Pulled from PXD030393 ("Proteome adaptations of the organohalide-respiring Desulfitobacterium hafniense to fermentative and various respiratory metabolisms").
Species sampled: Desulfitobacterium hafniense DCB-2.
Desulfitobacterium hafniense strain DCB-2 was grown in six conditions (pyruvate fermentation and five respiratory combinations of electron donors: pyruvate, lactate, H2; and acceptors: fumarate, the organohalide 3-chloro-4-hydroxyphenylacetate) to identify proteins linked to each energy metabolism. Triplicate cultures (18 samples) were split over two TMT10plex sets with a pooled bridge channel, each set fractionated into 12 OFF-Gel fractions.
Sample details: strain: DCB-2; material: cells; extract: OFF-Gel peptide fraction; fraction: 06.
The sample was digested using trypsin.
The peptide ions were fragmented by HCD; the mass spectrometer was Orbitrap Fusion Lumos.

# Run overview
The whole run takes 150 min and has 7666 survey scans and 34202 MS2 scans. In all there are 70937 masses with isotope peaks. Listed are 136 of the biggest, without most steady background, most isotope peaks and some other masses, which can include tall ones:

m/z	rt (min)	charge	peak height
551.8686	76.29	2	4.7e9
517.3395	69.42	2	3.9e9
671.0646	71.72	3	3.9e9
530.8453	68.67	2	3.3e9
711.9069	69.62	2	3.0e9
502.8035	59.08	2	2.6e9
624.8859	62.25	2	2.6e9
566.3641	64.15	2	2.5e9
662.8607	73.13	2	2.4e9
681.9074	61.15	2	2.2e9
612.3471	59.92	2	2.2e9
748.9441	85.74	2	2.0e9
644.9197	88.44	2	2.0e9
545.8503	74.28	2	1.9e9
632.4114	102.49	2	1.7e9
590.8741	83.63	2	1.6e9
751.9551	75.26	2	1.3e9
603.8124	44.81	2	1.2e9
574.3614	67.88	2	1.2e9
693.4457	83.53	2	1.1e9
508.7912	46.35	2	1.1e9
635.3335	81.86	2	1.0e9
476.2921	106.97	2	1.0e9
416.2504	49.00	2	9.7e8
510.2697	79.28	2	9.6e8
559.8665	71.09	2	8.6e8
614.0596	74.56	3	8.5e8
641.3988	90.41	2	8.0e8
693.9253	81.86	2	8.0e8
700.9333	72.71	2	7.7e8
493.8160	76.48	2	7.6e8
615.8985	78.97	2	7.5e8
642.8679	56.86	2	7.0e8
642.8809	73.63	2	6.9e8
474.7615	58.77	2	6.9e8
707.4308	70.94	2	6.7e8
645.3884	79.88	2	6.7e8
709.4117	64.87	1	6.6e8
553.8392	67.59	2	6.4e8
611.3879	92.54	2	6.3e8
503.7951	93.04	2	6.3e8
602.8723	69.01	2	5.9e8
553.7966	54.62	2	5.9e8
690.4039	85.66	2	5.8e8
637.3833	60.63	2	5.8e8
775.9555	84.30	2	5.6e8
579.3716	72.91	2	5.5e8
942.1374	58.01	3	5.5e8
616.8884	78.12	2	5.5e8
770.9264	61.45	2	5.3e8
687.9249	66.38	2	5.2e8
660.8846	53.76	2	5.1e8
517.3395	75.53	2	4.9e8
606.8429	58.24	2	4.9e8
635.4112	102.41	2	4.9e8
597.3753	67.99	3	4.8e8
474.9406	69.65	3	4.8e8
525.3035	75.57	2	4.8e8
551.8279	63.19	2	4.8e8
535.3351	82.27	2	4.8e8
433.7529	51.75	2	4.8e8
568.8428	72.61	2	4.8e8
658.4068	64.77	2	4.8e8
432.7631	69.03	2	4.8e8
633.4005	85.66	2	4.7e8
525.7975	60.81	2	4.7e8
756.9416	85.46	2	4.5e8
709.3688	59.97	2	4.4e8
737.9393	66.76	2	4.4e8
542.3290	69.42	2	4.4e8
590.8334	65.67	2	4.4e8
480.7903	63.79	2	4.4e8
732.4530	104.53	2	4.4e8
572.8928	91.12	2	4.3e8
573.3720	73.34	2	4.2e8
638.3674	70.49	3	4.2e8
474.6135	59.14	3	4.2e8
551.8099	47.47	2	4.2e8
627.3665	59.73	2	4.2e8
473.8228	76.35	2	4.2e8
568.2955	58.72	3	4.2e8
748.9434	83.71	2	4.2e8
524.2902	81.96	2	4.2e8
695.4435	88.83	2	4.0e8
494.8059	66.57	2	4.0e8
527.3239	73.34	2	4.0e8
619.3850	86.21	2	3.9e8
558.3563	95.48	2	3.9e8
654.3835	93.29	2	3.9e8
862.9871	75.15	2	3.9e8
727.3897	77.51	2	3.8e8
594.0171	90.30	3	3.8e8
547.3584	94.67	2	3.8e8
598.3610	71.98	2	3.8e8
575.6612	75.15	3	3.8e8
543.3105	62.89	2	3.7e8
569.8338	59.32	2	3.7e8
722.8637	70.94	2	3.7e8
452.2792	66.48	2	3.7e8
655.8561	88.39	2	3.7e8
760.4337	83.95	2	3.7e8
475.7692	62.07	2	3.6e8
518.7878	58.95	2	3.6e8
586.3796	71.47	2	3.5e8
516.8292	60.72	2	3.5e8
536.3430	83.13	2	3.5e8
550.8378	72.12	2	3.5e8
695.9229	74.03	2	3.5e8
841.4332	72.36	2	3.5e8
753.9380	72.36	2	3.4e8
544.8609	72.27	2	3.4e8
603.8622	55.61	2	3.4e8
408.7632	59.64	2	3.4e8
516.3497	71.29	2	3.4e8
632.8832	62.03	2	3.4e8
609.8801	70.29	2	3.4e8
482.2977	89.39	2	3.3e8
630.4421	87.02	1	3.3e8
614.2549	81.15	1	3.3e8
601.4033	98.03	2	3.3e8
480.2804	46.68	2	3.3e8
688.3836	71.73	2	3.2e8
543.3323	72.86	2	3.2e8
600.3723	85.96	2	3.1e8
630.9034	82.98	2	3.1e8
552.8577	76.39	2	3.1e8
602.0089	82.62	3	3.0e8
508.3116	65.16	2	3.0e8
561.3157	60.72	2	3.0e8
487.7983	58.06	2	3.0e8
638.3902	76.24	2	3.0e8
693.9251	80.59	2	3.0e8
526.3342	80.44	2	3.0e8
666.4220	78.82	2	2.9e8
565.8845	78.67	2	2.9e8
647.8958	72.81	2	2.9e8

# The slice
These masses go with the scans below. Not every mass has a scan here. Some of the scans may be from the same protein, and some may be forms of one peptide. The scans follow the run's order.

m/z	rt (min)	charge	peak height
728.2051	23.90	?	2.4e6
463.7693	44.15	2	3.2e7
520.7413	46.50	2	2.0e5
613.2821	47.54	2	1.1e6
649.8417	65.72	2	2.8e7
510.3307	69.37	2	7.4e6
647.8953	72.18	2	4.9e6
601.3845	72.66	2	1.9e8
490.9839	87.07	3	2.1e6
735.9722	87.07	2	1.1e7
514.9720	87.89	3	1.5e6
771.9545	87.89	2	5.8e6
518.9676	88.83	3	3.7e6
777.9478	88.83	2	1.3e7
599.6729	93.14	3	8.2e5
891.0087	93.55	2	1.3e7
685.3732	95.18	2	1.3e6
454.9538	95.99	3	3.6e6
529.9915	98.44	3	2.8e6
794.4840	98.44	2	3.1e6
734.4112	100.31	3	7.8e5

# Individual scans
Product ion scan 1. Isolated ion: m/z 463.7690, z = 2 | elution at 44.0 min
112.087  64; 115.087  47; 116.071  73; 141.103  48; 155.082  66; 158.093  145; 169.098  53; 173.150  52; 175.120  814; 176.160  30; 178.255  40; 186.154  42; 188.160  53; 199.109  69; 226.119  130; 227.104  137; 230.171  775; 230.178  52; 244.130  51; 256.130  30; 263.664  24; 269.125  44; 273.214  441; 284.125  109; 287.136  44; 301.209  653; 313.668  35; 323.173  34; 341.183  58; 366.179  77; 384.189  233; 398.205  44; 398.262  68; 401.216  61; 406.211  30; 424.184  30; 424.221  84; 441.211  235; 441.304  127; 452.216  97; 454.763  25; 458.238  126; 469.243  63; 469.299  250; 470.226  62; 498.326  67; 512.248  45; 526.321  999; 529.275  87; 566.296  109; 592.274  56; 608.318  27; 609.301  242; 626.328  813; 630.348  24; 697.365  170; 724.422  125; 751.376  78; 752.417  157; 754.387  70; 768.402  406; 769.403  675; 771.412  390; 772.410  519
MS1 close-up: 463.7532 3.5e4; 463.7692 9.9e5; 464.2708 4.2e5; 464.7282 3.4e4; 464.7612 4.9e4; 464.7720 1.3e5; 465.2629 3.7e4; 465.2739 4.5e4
Peak labels: y1 at 175.120, y3 at 401.216, y4 at 458.238, y5 at 529.275, y6 at 626.328, y6²⁺ at 313.668, b1 at 301.209, b2 at 398.262, b3 at 469.299, b4 at 526.321, b6 at 752.417, y1-NH3 at 158.093, y2-NH3 at 287.136, y3-NH3 at 384.189, y4-NH3 at 441.211, y5-NH3 at 512.248, y6-H2O at 608.318, y6-NH3 at 609.301, a1 at 273.214, a3 at 441.304, a4 at 498.326, a6 at 724.422, parent-H2O²⁺ at 454.763, internal PA-CO at 141.103, internal GP at 155.082, internal PA at 169.098, internal PE-CO at 199.109, internal PAG at 226.119, internal PE at 227.104, internal GPE at 284.125, internal PAGP at 323.173, internal PAGPE at 452.216, R-NH3 immonium at 112.087, cleaved tag at 230.171
Best candidate: [+229.1629]-APAGPER, 98%
Protein: 4-phytase (Dhaf_0453, B8G1Z7)

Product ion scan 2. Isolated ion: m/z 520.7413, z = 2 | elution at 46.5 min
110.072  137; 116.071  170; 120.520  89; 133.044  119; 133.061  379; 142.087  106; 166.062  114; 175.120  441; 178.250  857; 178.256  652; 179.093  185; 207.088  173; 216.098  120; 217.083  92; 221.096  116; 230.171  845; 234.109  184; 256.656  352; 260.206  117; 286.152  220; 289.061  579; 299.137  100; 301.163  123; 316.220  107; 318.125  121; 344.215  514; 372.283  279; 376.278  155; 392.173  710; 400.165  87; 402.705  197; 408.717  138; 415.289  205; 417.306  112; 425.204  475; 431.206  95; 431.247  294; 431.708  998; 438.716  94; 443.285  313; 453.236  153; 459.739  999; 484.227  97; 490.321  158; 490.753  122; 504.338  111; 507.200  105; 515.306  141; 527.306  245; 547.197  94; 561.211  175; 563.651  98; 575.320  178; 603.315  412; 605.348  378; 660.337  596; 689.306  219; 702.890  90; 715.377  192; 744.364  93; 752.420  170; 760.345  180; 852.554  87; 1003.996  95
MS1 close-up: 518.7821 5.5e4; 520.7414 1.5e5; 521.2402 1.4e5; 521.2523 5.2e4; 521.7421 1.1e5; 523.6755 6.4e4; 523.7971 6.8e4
Peak labels: y1 at 133.061, y2 at 234.109, b1 at 344.215, b2 at 443.285, b3 at 603.315, b4 at 660.337, y2-H2O at 216.098, y2-NH3 at 217.083, a1 at 316.220, a2 at 415.289, a3 at 575.320, C(cam) immonium at 133.044, cleaved tag at 230.171
Best candidate: [+229.1629]-NVC[+57.0215]GM[+15.9949]TN, 99%
Protein: CTP synthase (pyrG, Q24MK9)

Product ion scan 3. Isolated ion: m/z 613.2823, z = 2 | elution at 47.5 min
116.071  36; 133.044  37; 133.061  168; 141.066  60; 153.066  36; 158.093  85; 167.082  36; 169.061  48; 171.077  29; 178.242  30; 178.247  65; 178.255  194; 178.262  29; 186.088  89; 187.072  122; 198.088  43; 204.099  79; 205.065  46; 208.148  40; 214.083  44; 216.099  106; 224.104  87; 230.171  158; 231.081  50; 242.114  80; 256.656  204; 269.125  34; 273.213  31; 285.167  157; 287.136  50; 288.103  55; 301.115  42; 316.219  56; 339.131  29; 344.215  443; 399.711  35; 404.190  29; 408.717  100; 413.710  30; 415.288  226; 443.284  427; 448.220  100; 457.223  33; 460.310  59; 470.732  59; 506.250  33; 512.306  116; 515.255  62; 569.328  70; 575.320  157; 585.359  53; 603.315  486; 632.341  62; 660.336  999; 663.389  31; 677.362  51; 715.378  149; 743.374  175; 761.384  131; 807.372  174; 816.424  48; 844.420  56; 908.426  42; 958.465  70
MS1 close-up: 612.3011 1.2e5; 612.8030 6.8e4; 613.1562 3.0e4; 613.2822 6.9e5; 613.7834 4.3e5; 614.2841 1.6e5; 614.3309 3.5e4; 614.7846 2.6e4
Compared with scan 2, this peptide measures about 185.08 Da heavier. The peaks in common include that scan's b1, b2, b3, b4 and y1.
Peak labels: y1 at 133.061, y2 at 204.099, b1 at 344.215, b2 at 443.284, b3 at 603.315, b4 at 660.336, b5 at 807.372, b6 at 908.426, y2-H2O at 186.088, y2-NH3 at 187.072, y3-NH3 at 301.115, b5-CH4SO at 743.374, b6-CH4SO at 844.420, b7-CH4SO at 958.465, a1 at 316.219, a2 at 415.288, a3 at 575.320, a4 at 632.341, internal TN-H2O at 198.088, internal GM[+15.9949] at 205.065, internal TN at 216.099, internal TNA-H2O at 269.125, internal TNA at 287.136, C(cam) immonium at 133.044, cleaved tag at 230.171
Best candidate: [+229.1629]-NVC[+57.0215]GM[+15.9949]TNAN, 99%
Protein: CTP synthase (pyrG, Q24MK9)

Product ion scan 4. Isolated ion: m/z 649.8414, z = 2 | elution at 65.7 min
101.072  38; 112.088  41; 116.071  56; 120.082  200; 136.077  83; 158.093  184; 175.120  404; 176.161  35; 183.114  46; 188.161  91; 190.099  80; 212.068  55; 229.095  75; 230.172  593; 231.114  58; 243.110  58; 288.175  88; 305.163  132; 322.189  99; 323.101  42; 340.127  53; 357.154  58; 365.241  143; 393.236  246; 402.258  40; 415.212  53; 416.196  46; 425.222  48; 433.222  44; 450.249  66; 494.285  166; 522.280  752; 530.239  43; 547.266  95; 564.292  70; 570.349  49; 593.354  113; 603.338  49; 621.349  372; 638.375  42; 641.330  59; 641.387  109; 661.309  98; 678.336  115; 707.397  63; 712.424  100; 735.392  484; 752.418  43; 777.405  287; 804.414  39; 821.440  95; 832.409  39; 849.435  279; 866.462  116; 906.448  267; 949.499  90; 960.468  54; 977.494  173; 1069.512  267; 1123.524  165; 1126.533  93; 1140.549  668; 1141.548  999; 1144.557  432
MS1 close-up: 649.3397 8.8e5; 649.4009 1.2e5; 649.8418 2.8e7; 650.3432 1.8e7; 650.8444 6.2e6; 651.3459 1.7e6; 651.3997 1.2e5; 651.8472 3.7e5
Peak labels: y1 at 175.120, y2 at 322.189, y3 at 450.249, y4 at 564.292, y5 at 678.336, y6 at 777.405, y7 at 906.448, b1 at 393.236, b2 at 522.280, b3 at 621.349, b4 at 735.392, b5 at 849.435, b6 at 977.494, y1-NH3 at 158.093, y2-NH3 at 305.163, y3-NH3 at 433.222, y4-NH3 at 547.266, y5-NH3 at 661.309, b3-H2O at 603.338, b5-NH3 at 832.409, b6-NH3 at 960.468, a1 at 365.241, a2 at 494.285, a3 at 593.354, a4 at 707.397, a5 at 821.440, a6 at 949.499, parent-NH3²⁺ at 641.330, internal NN at 229.095, internal NQ at 243.110, internal NNQ at 357.154, Q immonium at 101.072, R-NH3 immonium at 112.088, F immonium at 120.082, Y immonium at 136.077, cleaved tag at 230.172
Best candidate: [+229.1629]-YEVNNQFR, 99%
Protein: CTP synthase (pyrG, Q24MK9)

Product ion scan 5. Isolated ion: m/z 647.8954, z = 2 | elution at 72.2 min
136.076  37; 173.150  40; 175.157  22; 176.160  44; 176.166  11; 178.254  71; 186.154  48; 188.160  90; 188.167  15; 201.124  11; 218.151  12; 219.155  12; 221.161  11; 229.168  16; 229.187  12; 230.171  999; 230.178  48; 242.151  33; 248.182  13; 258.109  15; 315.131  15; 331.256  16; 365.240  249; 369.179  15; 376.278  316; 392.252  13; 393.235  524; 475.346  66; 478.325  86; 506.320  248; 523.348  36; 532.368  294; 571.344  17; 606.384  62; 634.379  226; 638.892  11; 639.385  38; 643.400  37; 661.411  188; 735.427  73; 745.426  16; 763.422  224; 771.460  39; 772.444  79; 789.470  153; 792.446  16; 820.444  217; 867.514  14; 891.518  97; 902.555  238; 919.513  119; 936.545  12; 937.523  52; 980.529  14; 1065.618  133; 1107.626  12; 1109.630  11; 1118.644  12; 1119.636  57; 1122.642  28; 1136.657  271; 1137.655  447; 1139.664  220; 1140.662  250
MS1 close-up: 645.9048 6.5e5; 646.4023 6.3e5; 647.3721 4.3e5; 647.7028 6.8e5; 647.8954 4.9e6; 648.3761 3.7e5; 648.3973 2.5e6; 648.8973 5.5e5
Peak labels: no ion series assigned
Best candidate: none found

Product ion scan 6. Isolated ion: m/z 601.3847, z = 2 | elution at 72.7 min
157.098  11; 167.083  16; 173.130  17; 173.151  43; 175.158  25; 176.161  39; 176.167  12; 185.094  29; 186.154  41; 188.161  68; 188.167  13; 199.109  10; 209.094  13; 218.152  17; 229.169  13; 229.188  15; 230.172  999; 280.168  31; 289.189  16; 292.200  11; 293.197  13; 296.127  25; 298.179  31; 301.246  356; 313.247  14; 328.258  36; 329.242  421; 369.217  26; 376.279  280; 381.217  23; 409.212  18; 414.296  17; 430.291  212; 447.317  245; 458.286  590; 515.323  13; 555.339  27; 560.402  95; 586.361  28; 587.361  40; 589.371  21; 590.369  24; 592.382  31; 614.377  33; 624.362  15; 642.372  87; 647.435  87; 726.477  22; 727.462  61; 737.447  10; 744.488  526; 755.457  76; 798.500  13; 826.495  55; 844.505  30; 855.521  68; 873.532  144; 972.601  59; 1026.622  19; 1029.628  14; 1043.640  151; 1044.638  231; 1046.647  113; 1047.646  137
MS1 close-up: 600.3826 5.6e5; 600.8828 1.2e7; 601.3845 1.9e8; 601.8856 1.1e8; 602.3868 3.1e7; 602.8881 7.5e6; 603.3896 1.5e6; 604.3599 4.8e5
Peak labels: y1 at 376.279, y2 at 447.317, y3 at 560.402, y4 at 647.435, y5 at 744.488, y6 at 873.532, b1 at 329.242, b2 at 458.286, b3 at 555.339, b4 at 642.372, b5 at 755.457, b6 at 826.495, y5-H2O at 726.477, y5-NH3 at 727.462, y6-H2O at 855.521, b4-H2O at 624.362, b5-H2O at 737.447, a1 at 301.246, a2 at 430.291, a4 at 614.377, a6 at 798.500, parent-H2O²⁺ at 592.382, internal PS-CO at 157.098, internal PS-H2O at 167.083, internal PS at 185.094, internal PSL-H2O at 280.168, internal PSL at 298.179, internal PSLA at 369.217, cleaved tag at 230.172
Best candidate: [+229.1629]-VEPSLAK[+229.1629], 99%
Protein: 4-phytase (Dhaf_0453, B8G1Z7)

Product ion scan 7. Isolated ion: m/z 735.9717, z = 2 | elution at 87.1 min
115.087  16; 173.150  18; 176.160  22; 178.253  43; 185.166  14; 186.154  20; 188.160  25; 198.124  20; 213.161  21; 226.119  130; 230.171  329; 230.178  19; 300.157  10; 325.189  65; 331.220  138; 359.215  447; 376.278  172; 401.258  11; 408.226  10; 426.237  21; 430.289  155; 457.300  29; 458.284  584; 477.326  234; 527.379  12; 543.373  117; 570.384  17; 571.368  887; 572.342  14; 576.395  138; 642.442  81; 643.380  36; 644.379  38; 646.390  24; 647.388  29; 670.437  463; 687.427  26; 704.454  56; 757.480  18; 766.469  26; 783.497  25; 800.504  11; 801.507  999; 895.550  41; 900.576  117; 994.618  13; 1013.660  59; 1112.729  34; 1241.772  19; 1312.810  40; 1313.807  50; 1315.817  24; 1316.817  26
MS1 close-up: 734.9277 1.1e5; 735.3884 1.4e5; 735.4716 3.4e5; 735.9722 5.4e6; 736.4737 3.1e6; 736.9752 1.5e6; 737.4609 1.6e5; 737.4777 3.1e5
Peak labels: y1 at 376.278, y2 at 477.326, y3 at 576.395, y4 at 704.454, y5 at 801.507, y5²⁺ at 401.258, y6 at 900.576, y7 at 1013.660, y8 at 1112.729, b1 at 359.215, b2 at 458.284, b3 at 571.368, b4 at 670.437, b6 at 895.550, b7 at 994.618, y4-NH3 at 687.427, y5-H2O at 783.497, a1 at 331.220, a2 at 430.289, a3 at 543.373, a4 at 642.442, internal VL-CO at 185.166, internal PQ-CO at 198.124, internal VL at 213.161, internal PQ at 226.119, internal VPQ at 325.189, internal PQVT at 426.237, cleaved tag at 230.171
Best candidate: [+229.1629]-EVLVPQVTK[+229.1629], 99%
Protein: Penicillin-binding protein 1A (Dhaf_0235, B8G0N4)

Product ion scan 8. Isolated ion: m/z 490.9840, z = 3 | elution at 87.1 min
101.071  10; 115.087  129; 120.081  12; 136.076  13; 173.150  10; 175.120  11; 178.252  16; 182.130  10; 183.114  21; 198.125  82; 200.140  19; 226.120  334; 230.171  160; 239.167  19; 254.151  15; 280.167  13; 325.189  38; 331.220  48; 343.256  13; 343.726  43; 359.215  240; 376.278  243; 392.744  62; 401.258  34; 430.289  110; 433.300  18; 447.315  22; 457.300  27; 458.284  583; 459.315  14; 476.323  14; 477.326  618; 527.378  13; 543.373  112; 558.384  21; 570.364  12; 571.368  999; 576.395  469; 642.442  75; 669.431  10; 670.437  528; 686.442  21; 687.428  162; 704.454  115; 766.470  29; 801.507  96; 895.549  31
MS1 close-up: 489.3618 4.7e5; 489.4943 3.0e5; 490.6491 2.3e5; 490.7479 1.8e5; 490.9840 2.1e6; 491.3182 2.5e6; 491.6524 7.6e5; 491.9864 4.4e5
Same neutral mass as scan 7, at another charge and at about the same time. Recurring here: that scan's b4, b6, y1, y2, y3, y4, y5 and y5²⁺.
Peak labels: y1 at 376.278, y2 at 477.326, y2²⁺ at 239.167, y3 at 576.395, y4 at 704.454, y5 at 801.507, y5²⁺ at 401.258, b1 at 359.215, b2 at 458.284, b3 at 571.368, b4 at 670.437, b6 at 895.549, y2-H2O at 459.315, y3-H2O at 558.384, y4-H2O at 686.442, y4-NH3 at 687.428, y4-H2O²⁺ at 343.726, y5-NH3²⁺ at 392.744, a1 at 331.220, a2 at 430.289, a3 at 543.373, a4 at 642.442, internal PQ-CO at 198.125, internal PQ at 226.120, internal VPQ at 325.189, Q immonium at 101.071, cleaved tag at 230.171
Best candidate: [+229.1629]-EVLVPQVTK[+229.1629], 99%
Protein: Penicillin-binding protein 1A (Dhaf_0235, B8G0N4)

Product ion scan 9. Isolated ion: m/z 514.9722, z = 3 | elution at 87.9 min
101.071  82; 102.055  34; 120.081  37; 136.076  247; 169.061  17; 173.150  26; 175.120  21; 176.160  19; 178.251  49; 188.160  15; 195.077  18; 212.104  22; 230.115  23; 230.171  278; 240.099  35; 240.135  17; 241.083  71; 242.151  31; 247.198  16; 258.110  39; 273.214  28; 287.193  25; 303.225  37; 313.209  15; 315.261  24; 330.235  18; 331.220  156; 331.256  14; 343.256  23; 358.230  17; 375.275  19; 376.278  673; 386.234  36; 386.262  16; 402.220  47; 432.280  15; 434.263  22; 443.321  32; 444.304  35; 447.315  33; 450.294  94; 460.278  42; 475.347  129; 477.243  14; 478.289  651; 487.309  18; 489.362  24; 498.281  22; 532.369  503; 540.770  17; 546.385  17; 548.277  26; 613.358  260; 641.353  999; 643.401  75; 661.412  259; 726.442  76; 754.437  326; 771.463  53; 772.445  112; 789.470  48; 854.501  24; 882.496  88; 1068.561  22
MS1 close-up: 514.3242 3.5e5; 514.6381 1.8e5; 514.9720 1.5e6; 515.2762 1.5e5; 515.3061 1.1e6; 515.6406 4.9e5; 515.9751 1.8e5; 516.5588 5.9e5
Peak labels: y1 at 376.278, y2 at 475.347, y3 at 532.369, y4 at 661.412, y5 at 789.470, b1 at 331.220, b2 at 478.289, b3 at 641.353, b4 at 754.437, b5 at 882.496, b7 at 1068.561, y4-H2O at 643.401, y5-H2O at 771.463, y5-NH3 at 772.445, y5-H2O²⁺ at 386.234, b2-H2O at 460.278, a1 at 303.225, a2 at 450.294, a3 at 613.358, a4 at 726.442, a5 at 854.501, internal QE-CO at 230.115, internal QE-H2O at 240.099, internal LQ at 242.151, internal QE at 258.110, Q immonium at 101.071, E immonium at 102.055, F immonium at 120.081, Y immonium at 136.076, cleaved tag at 230.171
Best candidate: [+229.1629]-TFYLQEGVK[+229.1629], 99%
Protein: 4-phytase (Dhaf_0453, B8G1Z7)

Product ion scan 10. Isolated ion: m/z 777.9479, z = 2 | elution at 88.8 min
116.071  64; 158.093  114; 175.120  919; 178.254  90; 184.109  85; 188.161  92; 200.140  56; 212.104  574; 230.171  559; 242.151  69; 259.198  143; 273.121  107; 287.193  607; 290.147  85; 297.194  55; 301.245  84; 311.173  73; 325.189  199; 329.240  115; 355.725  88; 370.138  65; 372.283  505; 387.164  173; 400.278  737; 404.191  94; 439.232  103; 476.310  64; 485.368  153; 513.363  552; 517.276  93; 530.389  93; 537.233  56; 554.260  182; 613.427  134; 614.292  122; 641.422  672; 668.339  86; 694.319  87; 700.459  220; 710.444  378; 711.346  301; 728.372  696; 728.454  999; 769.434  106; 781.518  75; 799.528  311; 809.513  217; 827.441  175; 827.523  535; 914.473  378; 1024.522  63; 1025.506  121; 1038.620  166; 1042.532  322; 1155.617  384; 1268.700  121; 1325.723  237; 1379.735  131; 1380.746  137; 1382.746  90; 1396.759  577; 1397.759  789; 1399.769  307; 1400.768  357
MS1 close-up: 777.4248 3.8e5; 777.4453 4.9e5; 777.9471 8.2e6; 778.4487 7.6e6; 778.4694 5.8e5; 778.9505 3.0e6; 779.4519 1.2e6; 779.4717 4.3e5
Peak labels: y1 at 175.120, y2 at 290.147, y3 at 404.191, y4 at 517.276, y6 at 728.372, y7 at 827.441, y8 at 914.473, y9 at 1042.532, y10 at 1155.617, y11 at 1268.700, b1 at 287.193, b2 at 400.278, b3 at 513.363, b4 at 641.422, b5 at 728.454, b6 at 827.523, b8 at 1038.620, y1-NH3 at 158.093, y2-NH3 at 273.121, y3-NH3 at 387.164, y5-NH3 at 614.292, y6-NH3 at 711.346, y9-H2O at 1024.522, y9-NH3 at 1025.506, b5-H2O at 710.444, b6-H2O at 809.513, a1 at 259.198, a2 at 372.283, a3 at 485.368, a4 at 613.427, a5 at 700.459, a6 at 799.528, parent-NH3²⁺ at 769.434, internal PN-CO at 184.109, internal PN at 212.104, internal LQ at 242.151, internal VPN at 311.173, internal PNI at 325.189, internal PNIN at 439.232, internal PNIND at 554.260, cleaved tag at 230.171
Best candidate: [+229.1629]-GLLQSVPNINDR, 99%
Protein: Oligopeptide/dipeptide ABC transporter, ATPase subunit (Dhaf_3018, B8FZY0)

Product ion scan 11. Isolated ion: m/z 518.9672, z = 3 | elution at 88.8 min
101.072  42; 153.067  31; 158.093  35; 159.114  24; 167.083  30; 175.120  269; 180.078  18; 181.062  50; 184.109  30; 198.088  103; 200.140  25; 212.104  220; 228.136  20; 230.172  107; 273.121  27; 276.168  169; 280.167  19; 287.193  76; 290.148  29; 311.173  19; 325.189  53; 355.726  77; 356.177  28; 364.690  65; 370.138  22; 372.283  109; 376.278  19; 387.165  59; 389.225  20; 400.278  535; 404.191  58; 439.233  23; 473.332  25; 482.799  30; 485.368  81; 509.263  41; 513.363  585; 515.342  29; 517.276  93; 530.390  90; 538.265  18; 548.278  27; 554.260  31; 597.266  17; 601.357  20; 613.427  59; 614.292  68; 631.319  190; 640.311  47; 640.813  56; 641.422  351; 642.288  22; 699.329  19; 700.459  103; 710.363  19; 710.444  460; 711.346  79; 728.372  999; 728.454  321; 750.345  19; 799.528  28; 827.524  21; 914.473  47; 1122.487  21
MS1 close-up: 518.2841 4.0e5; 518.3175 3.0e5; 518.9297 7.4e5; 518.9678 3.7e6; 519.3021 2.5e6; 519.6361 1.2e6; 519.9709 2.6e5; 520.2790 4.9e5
Same neutral mass as scan 10, at another charge and at about the same time. The peaks in common include that scan's b5, b6, y1, y2, y3, y4, y6 and y8.
Peak labels: y1 at 175.120, y2 at 290.148, y3 at 404.191, y4 at 517.276, y5 at 631.319, y6 at 728.372, y6²⁺ at 364.690, y8 at 914.473, b1 at 287.193, b2 at 400.278, b3 at 513.363, b4 at 641.422, b5 at 728.454, b6 at 827.524, y1-NH3 at 158.093, y2-NH3 at 273.121, y3-NH3 at 387.165, y5-NH3 at 614.292, y6-H2O at 710.363, y6-NH3 at 711.346, y6-NH3²⁺ at 356.177, b5-H2O at 710.444, a2 at 372.283, a3 at 485.368, a4 at 613.427, a5 at 700.459, a6 at 799.528, internal PN-CO at 184.109, internal NI-CO at 200.140, internal PN at 212.104, internal NI at 228.136, internal VPN at 311.173, internal PNI at 325.189, internal PNIN at 439.233, internal PNIND at 554.260, Q immonium at 101.072, cleaved tag at 230.172
Best candidate: [+229.1629]-GLLQSVPNINDR, 99%
Protein: Oligopeptide/dipeptide ABC transporter, ATPase subunit (Dhaf_3018, B8FZY0)

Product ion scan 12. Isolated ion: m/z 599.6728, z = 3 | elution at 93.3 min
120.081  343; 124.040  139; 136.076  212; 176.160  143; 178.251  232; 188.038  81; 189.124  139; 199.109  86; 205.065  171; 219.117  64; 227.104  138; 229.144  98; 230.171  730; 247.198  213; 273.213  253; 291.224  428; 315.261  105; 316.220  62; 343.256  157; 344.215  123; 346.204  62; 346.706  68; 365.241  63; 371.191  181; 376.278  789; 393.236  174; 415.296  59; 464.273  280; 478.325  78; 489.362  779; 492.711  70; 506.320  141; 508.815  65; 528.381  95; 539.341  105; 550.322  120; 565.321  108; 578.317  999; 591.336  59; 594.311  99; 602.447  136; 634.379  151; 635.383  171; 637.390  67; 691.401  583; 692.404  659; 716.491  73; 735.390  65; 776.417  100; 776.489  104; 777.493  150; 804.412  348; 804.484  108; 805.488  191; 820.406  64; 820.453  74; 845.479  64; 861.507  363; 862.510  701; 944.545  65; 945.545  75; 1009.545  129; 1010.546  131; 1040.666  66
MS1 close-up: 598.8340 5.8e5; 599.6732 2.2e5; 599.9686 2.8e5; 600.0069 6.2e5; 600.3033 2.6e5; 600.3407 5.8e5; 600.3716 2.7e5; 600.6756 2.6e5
Peak labels: y1 at 376.278, y2 at 489.362, y3 at 602.447, y4 at 716.491, b1 at 393.236, b2 at 464.273, b3 at 578.317, b5 at 820.406, a1 at 365.241, a3 at 550.322, F immonium at 120.081, Y immonium at 136.076, cleaved tag at 230.171
Best candidate: [+229.1629]-YANP[+15.9949]EFNNLIK[+229.1629], 65%
Protein: 4-phytase (Dhaf_0453, B8G1Z7), if the peptide is right

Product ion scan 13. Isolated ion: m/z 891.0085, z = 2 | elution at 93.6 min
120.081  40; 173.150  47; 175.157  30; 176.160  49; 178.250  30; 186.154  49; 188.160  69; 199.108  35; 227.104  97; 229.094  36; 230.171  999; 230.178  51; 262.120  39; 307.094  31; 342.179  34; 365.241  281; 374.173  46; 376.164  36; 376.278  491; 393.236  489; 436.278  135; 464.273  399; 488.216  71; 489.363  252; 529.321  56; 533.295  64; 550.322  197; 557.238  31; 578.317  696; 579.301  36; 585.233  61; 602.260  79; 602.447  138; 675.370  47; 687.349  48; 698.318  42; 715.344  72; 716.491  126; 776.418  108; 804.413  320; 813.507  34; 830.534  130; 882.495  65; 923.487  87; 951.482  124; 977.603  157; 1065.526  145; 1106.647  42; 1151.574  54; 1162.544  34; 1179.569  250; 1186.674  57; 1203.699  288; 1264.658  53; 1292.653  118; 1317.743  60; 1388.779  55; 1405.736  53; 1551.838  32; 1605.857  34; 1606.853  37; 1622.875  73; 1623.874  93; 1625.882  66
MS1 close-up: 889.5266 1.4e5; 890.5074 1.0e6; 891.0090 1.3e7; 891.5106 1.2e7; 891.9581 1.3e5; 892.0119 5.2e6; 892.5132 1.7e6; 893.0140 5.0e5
Peak labels: y1 at 376.278, y2 at 489.363, y3 at 602.447, y4 at 716.491, y5 at 830.534, y6 at 977.603, y7 at 1106.647, y8 at 1203.699, y9 at 1317.743, y10 at 1388.779, b1 at 393.236, b2 at 464.273, b3 at 578.317, b4 at 675.370, b5 at 804.413, b6 at 951.482, b7 at 1065.526, b8 at 1179.569, b9 at 1292.653, b10 at 1405.736, y5-NH3 at 813.507, y8-NH3 at 1186.674, b8-NH3 at 1162.544, a1 at 365.241, a2 at 436.278, a3 at 550.322, a5 at 776.418, a6 at 923.487, a8 at 1151.574, a9 at 1264.658, parent-NH3²⁺ at 882.495, internal PE-CO at 199.108, internal PE at 227.104, internal NN at 229.094, internal FN at 262.120, internal NNL at 342.179, internal PEF at 374.173, internal FNN at 376.164, internal NPEF at 488.216, internal PEFNN at 602.260, internal PEFNNL at 715.344, F immonium at 120.081, cleaved tag at 230.171
Best candidate: [+229.1629]-YANPEFNNLIK[+229.1629], 99%
Protein: 4-phytase (Dhaf_0453, B8G1Z7)

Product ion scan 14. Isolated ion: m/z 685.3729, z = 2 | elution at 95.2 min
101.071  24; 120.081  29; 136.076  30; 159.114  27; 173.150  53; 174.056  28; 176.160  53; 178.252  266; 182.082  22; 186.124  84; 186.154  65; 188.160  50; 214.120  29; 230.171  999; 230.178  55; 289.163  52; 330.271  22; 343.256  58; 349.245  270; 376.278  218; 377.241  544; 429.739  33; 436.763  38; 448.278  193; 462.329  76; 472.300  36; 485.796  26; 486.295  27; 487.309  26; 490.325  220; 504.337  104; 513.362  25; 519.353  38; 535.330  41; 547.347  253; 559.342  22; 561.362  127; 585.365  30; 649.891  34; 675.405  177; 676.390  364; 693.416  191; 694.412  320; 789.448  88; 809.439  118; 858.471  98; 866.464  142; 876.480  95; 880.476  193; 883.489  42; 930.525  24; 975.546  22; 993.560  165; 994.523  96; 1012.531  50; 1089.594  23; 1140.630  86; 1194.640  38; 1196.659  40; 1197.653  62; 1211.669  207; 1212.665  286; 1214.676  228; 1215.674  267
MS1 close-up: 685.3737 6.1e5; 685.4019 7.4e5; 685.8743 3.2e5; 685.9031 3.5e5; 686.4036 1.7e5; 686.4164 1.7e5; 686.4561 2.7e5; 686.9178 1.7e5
Peak labels: y1 at 182.082, b1 at 377.241, b2 at 448.278, b3 at 547.347, b4 at 675.405, b5 at 789.448, b6 at 876.480, b7 at 975.546, b8 at 1089.594, b6-H2O at 858.471, a1 at 349.245, a3 at 519.353, Q immonium at 101.071, F immonium at 120.081, Y immonium at 136.076, cleaved tag at 230.171
Best candidate: [+229.1629]-FAVQNSVNVY, 99%
Protein: Penicillin-binding protein 1A (Dhaf_0235, B8G0N4)

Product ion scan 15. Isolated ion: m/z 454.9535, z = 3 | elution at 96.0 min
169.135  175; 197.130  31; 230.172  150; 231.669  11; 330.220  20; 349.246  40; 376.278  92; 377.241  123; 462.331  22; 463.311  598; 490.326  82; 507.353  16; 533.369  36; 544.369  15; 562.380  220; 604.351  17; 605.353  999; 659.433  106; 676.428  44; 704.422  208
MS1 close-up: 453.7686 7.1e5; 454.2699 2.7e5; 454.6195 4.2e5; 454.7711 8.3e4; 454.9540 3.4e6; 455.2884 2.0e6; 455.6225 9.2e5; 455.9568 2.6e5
Peak labels: y1 at 376.278, y2 at 463.311, y3 at 562.380, y4 at 659.433, y4²⁺ at 330.220, b1 at 377.241, b2 at 490.326, b3 at 605.353, b4 at 704.422, y3-H2O at 544.369, a1 at 349.246, a2 at 462.331, a4 at 676.428, internal VP-CO at 169.135, internal VP at 197.130, cleaved tag at 230.172
Best candidate: [+229.1629]-FIDVPVSK[+229.1629], 99%
Protein: CTP synthase (pyrG, Q24MK9)

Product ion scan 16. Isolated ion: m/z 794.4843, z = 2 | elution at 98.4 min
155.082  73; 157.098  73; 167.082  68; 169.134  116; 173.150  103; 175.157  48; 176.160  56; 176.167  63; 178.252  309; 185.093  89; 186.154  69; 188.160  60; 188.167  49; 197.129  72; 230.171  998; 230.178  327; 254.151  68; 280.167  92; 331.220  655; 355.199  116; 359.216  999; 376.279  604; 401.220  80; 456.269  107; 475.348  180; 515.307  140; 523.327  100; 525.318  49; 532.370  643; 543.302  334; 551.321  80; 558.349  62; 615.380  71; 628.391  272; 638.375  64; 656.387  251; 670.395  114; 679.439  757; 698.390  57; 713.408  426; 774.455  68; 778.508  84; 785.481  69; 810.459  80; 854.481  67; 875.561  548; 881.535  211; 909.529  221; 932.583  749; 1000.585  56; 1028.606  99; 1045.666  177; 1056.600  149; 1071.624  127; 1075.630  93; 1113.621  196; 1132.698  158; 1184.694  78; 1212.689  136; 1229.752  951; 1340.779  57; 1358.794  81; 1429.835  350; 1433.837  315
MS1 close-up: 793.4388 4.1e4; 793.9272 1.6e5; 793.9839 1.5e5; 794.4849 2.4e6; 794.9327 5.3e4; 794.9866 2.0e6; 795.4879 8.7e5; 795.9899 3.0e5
Peak labels: y1 at 376.279, y2 at 475.348, y3 at 532.370, y4 at 679.439, y5 at 778.508, y6 at 875.561, y7 at 932.583, y8 at 1045.666, y9 at 1132.698, y10 at 1229.752, y10²⁺ at 615.380, b1 at 359.216, b2 at 456.269, b3 at 543.302, b4 at 656.387, b5 at 713.408, b6 at 810.459, b7 at 909.529, b8 at 1056.600, b9 at 1113.621, b10 at 1212.689, b4-H2O at 638.375, a1 at 331.220, a3 at 515.307, a4 at 628.391, a7 at 881.535, a8 at 1028.606, a10 at 1184.694, parent-H2O²⁺ at 785.481, internal GP at 155.082, internal GV at 157.098, internal PS-H2O at 167.082, internal PV-CO at 169.134, internal PS at 185.093, internal PV at 197.129, internal GPV at 254.151, internal PSLG at 355.199, internal GPVF at 401.220, internal PSLGPV at 551.321, cleaved tag at 230.171
Best candidate: [+229.1629]-EPSLGPVFGVK[+229.1629], 99%
Protein: Formate--tetrahydrofolate ligase 2 (fhs2, Q24ZZ8)

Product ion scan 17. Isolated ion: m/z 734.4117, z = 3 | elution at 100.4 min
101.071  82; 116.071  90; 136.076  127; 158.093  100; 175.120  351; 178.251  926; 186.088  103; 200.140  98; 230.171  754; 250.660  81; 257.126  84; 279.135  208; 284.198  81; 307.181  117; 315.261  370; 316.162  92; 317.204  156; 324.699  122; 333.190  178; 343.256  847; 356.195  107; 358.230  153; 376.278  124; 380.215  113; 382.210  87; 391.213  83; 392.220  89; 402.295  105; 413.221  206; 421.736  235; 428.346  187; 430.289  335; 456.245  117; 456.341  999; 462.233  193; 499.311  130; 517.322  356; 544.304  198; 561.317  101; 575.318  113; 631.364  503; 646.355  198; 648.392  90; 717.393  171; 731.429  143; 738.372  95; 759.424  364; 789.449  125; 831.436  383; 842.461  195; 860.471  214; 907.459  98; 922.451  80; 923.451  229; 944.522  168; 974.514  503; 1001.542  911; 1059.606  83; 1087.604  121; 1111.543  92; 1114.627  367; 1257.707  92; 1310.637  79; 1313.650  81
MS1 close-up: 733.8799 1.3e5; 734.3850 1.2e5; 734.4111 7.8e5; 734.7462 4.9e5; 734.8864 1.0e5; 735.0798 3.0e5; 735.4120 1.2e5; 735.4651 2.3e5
Peak labels: y1 at 175.120, y3 at 333.190, y4 at 462.233, y5 at 575.318, y6 at 646.355, y7 at 717.393, y8 at 831.436, y9 at 944.522, y10 at 1001.542, y11 at 1114.627, b1 at 317.204, b2 at 430.289, b3 at 517.322, b4 at 631.364, b5 at 759.424, b6 at 860.471, b7 at 974.514, b8 at 1087.604, b10 at 1257.707, y1-NH3 at 158.093, y3-NH3 at 316.162, b3-H2O at 499.311, b6-H2O at 842.461, a2 at 402.295, a5 at 731.429, a8 at 1059.606, internal NA at 186.088, internal NAA at 257.126, internal LLG at 284.198, internal GLNA at 356.195, Q immonium at 101.071, cleaved tag at 230.171
Best candidate: [+229.1629]-SISNQTNLLGLNAAIESAR, 99%
Protein: Methyl-accepting chemotaxis sensory transducer (Dhaf_1521, B8FP48)

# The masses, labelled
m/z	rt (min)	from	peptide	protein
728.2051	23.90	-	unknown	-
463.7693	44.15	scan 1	[+229.1629]-APAGPER	4-phytase (B8G1Z7)
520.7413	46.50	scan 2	[+229.1629]-NVC[+57.0215]GM[+15.9949]TN	pyrG
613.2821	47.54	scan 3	[+229.1629]-NVC[+57.0215]GM[+15.9949]TNAN	pyrG
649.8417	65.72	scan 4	[+229.1629]-YEVNNQFR	pyrG
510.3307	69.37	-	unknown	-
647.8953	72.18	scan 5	unknown	-
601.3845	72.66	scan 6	[+229.1629]-VEPSLAK[+229.1629]	4-phytase (B8G1Z7)
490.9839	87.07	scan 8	[+229.1629]-EVLVPQVTK[+229.1629]	Penicillin-binding protein 1A (B8G0N4)
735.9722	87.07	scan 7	[+229.1629]-EVLVPQVTK[+229.1629]	Penicillin-binding protein 1A (B8G0N4)
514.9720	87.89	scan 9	[+229.1629]-TFYLQEGVK[+229.1629]	4-phytase (B8G1Z7)
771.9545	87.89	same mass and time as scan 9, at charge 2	[+229.1629]-TFYLQEGVK[+229.1629]	4-phytase (B8G1Z7)
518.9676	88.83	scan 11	[+229.1629]-GLLQSVPNINDR	Oligopeptide/dipeptide ABC transporter, ATPase subunit (B8FZY0)
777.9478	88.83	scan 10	[+229.1629]-GLLQSVPNINDR	Oligopeptide/dipeptide ABC transporter, ATPase subunit (B8FZY0)
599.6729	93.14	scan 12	[+229.1629]-YANP[+15.9949]EFNNLIK[+229.1629] (uncertain)	4-phytase (B8G1Z7), if the peptide is right
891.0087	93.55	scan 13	[+229.1629]-YANPEFNNLIK[+229.1629]	4-phytase (B8G1Z7)
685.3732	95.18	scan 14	[+229.1629]-FAVQNSVNVY	Penicillin-binding protein 1A (B8G0N4)
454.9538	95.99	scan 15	[+229.1629]-FIDVPVSK[+229.1629]	pyrG
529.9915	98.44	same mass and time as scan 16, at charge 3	[+229.1629]-EPSLGPVFGVK[+229.1629]	fhs2
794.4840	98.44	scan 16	[+229.1629]-EPSLGPVFGVK[+229.1629]	fhs2
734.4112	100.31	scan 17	[+229.1629]-SISNQTNLLGLNAAIESAR	Methyl-accepting chemotaxis sensory transducer (B8FP48)

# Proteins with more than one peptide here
- Scans 1, 6, 9 and 13: 4 peptides of 4-phytase (Dhaf_0453, B8G1Z7). These scans cover residues 89-95, 107-115, 453-463 and 468-474 of its 526 residues. Scan 12 may belong here too.
- Scans 2, 3, 4 and 15: 4 peptides of CTP synthase (pyrG, Q24MK9). These scans cover residues 78-85, 394-402 and 463-470 of its 532 residues.
- Scans 7, 8 and 14: 2 peptides of Penicillin-binding protein 1A (Dhaf_0235, B8G0N4). These scans cover residues 453-462 and 537-545 of its 880 residues.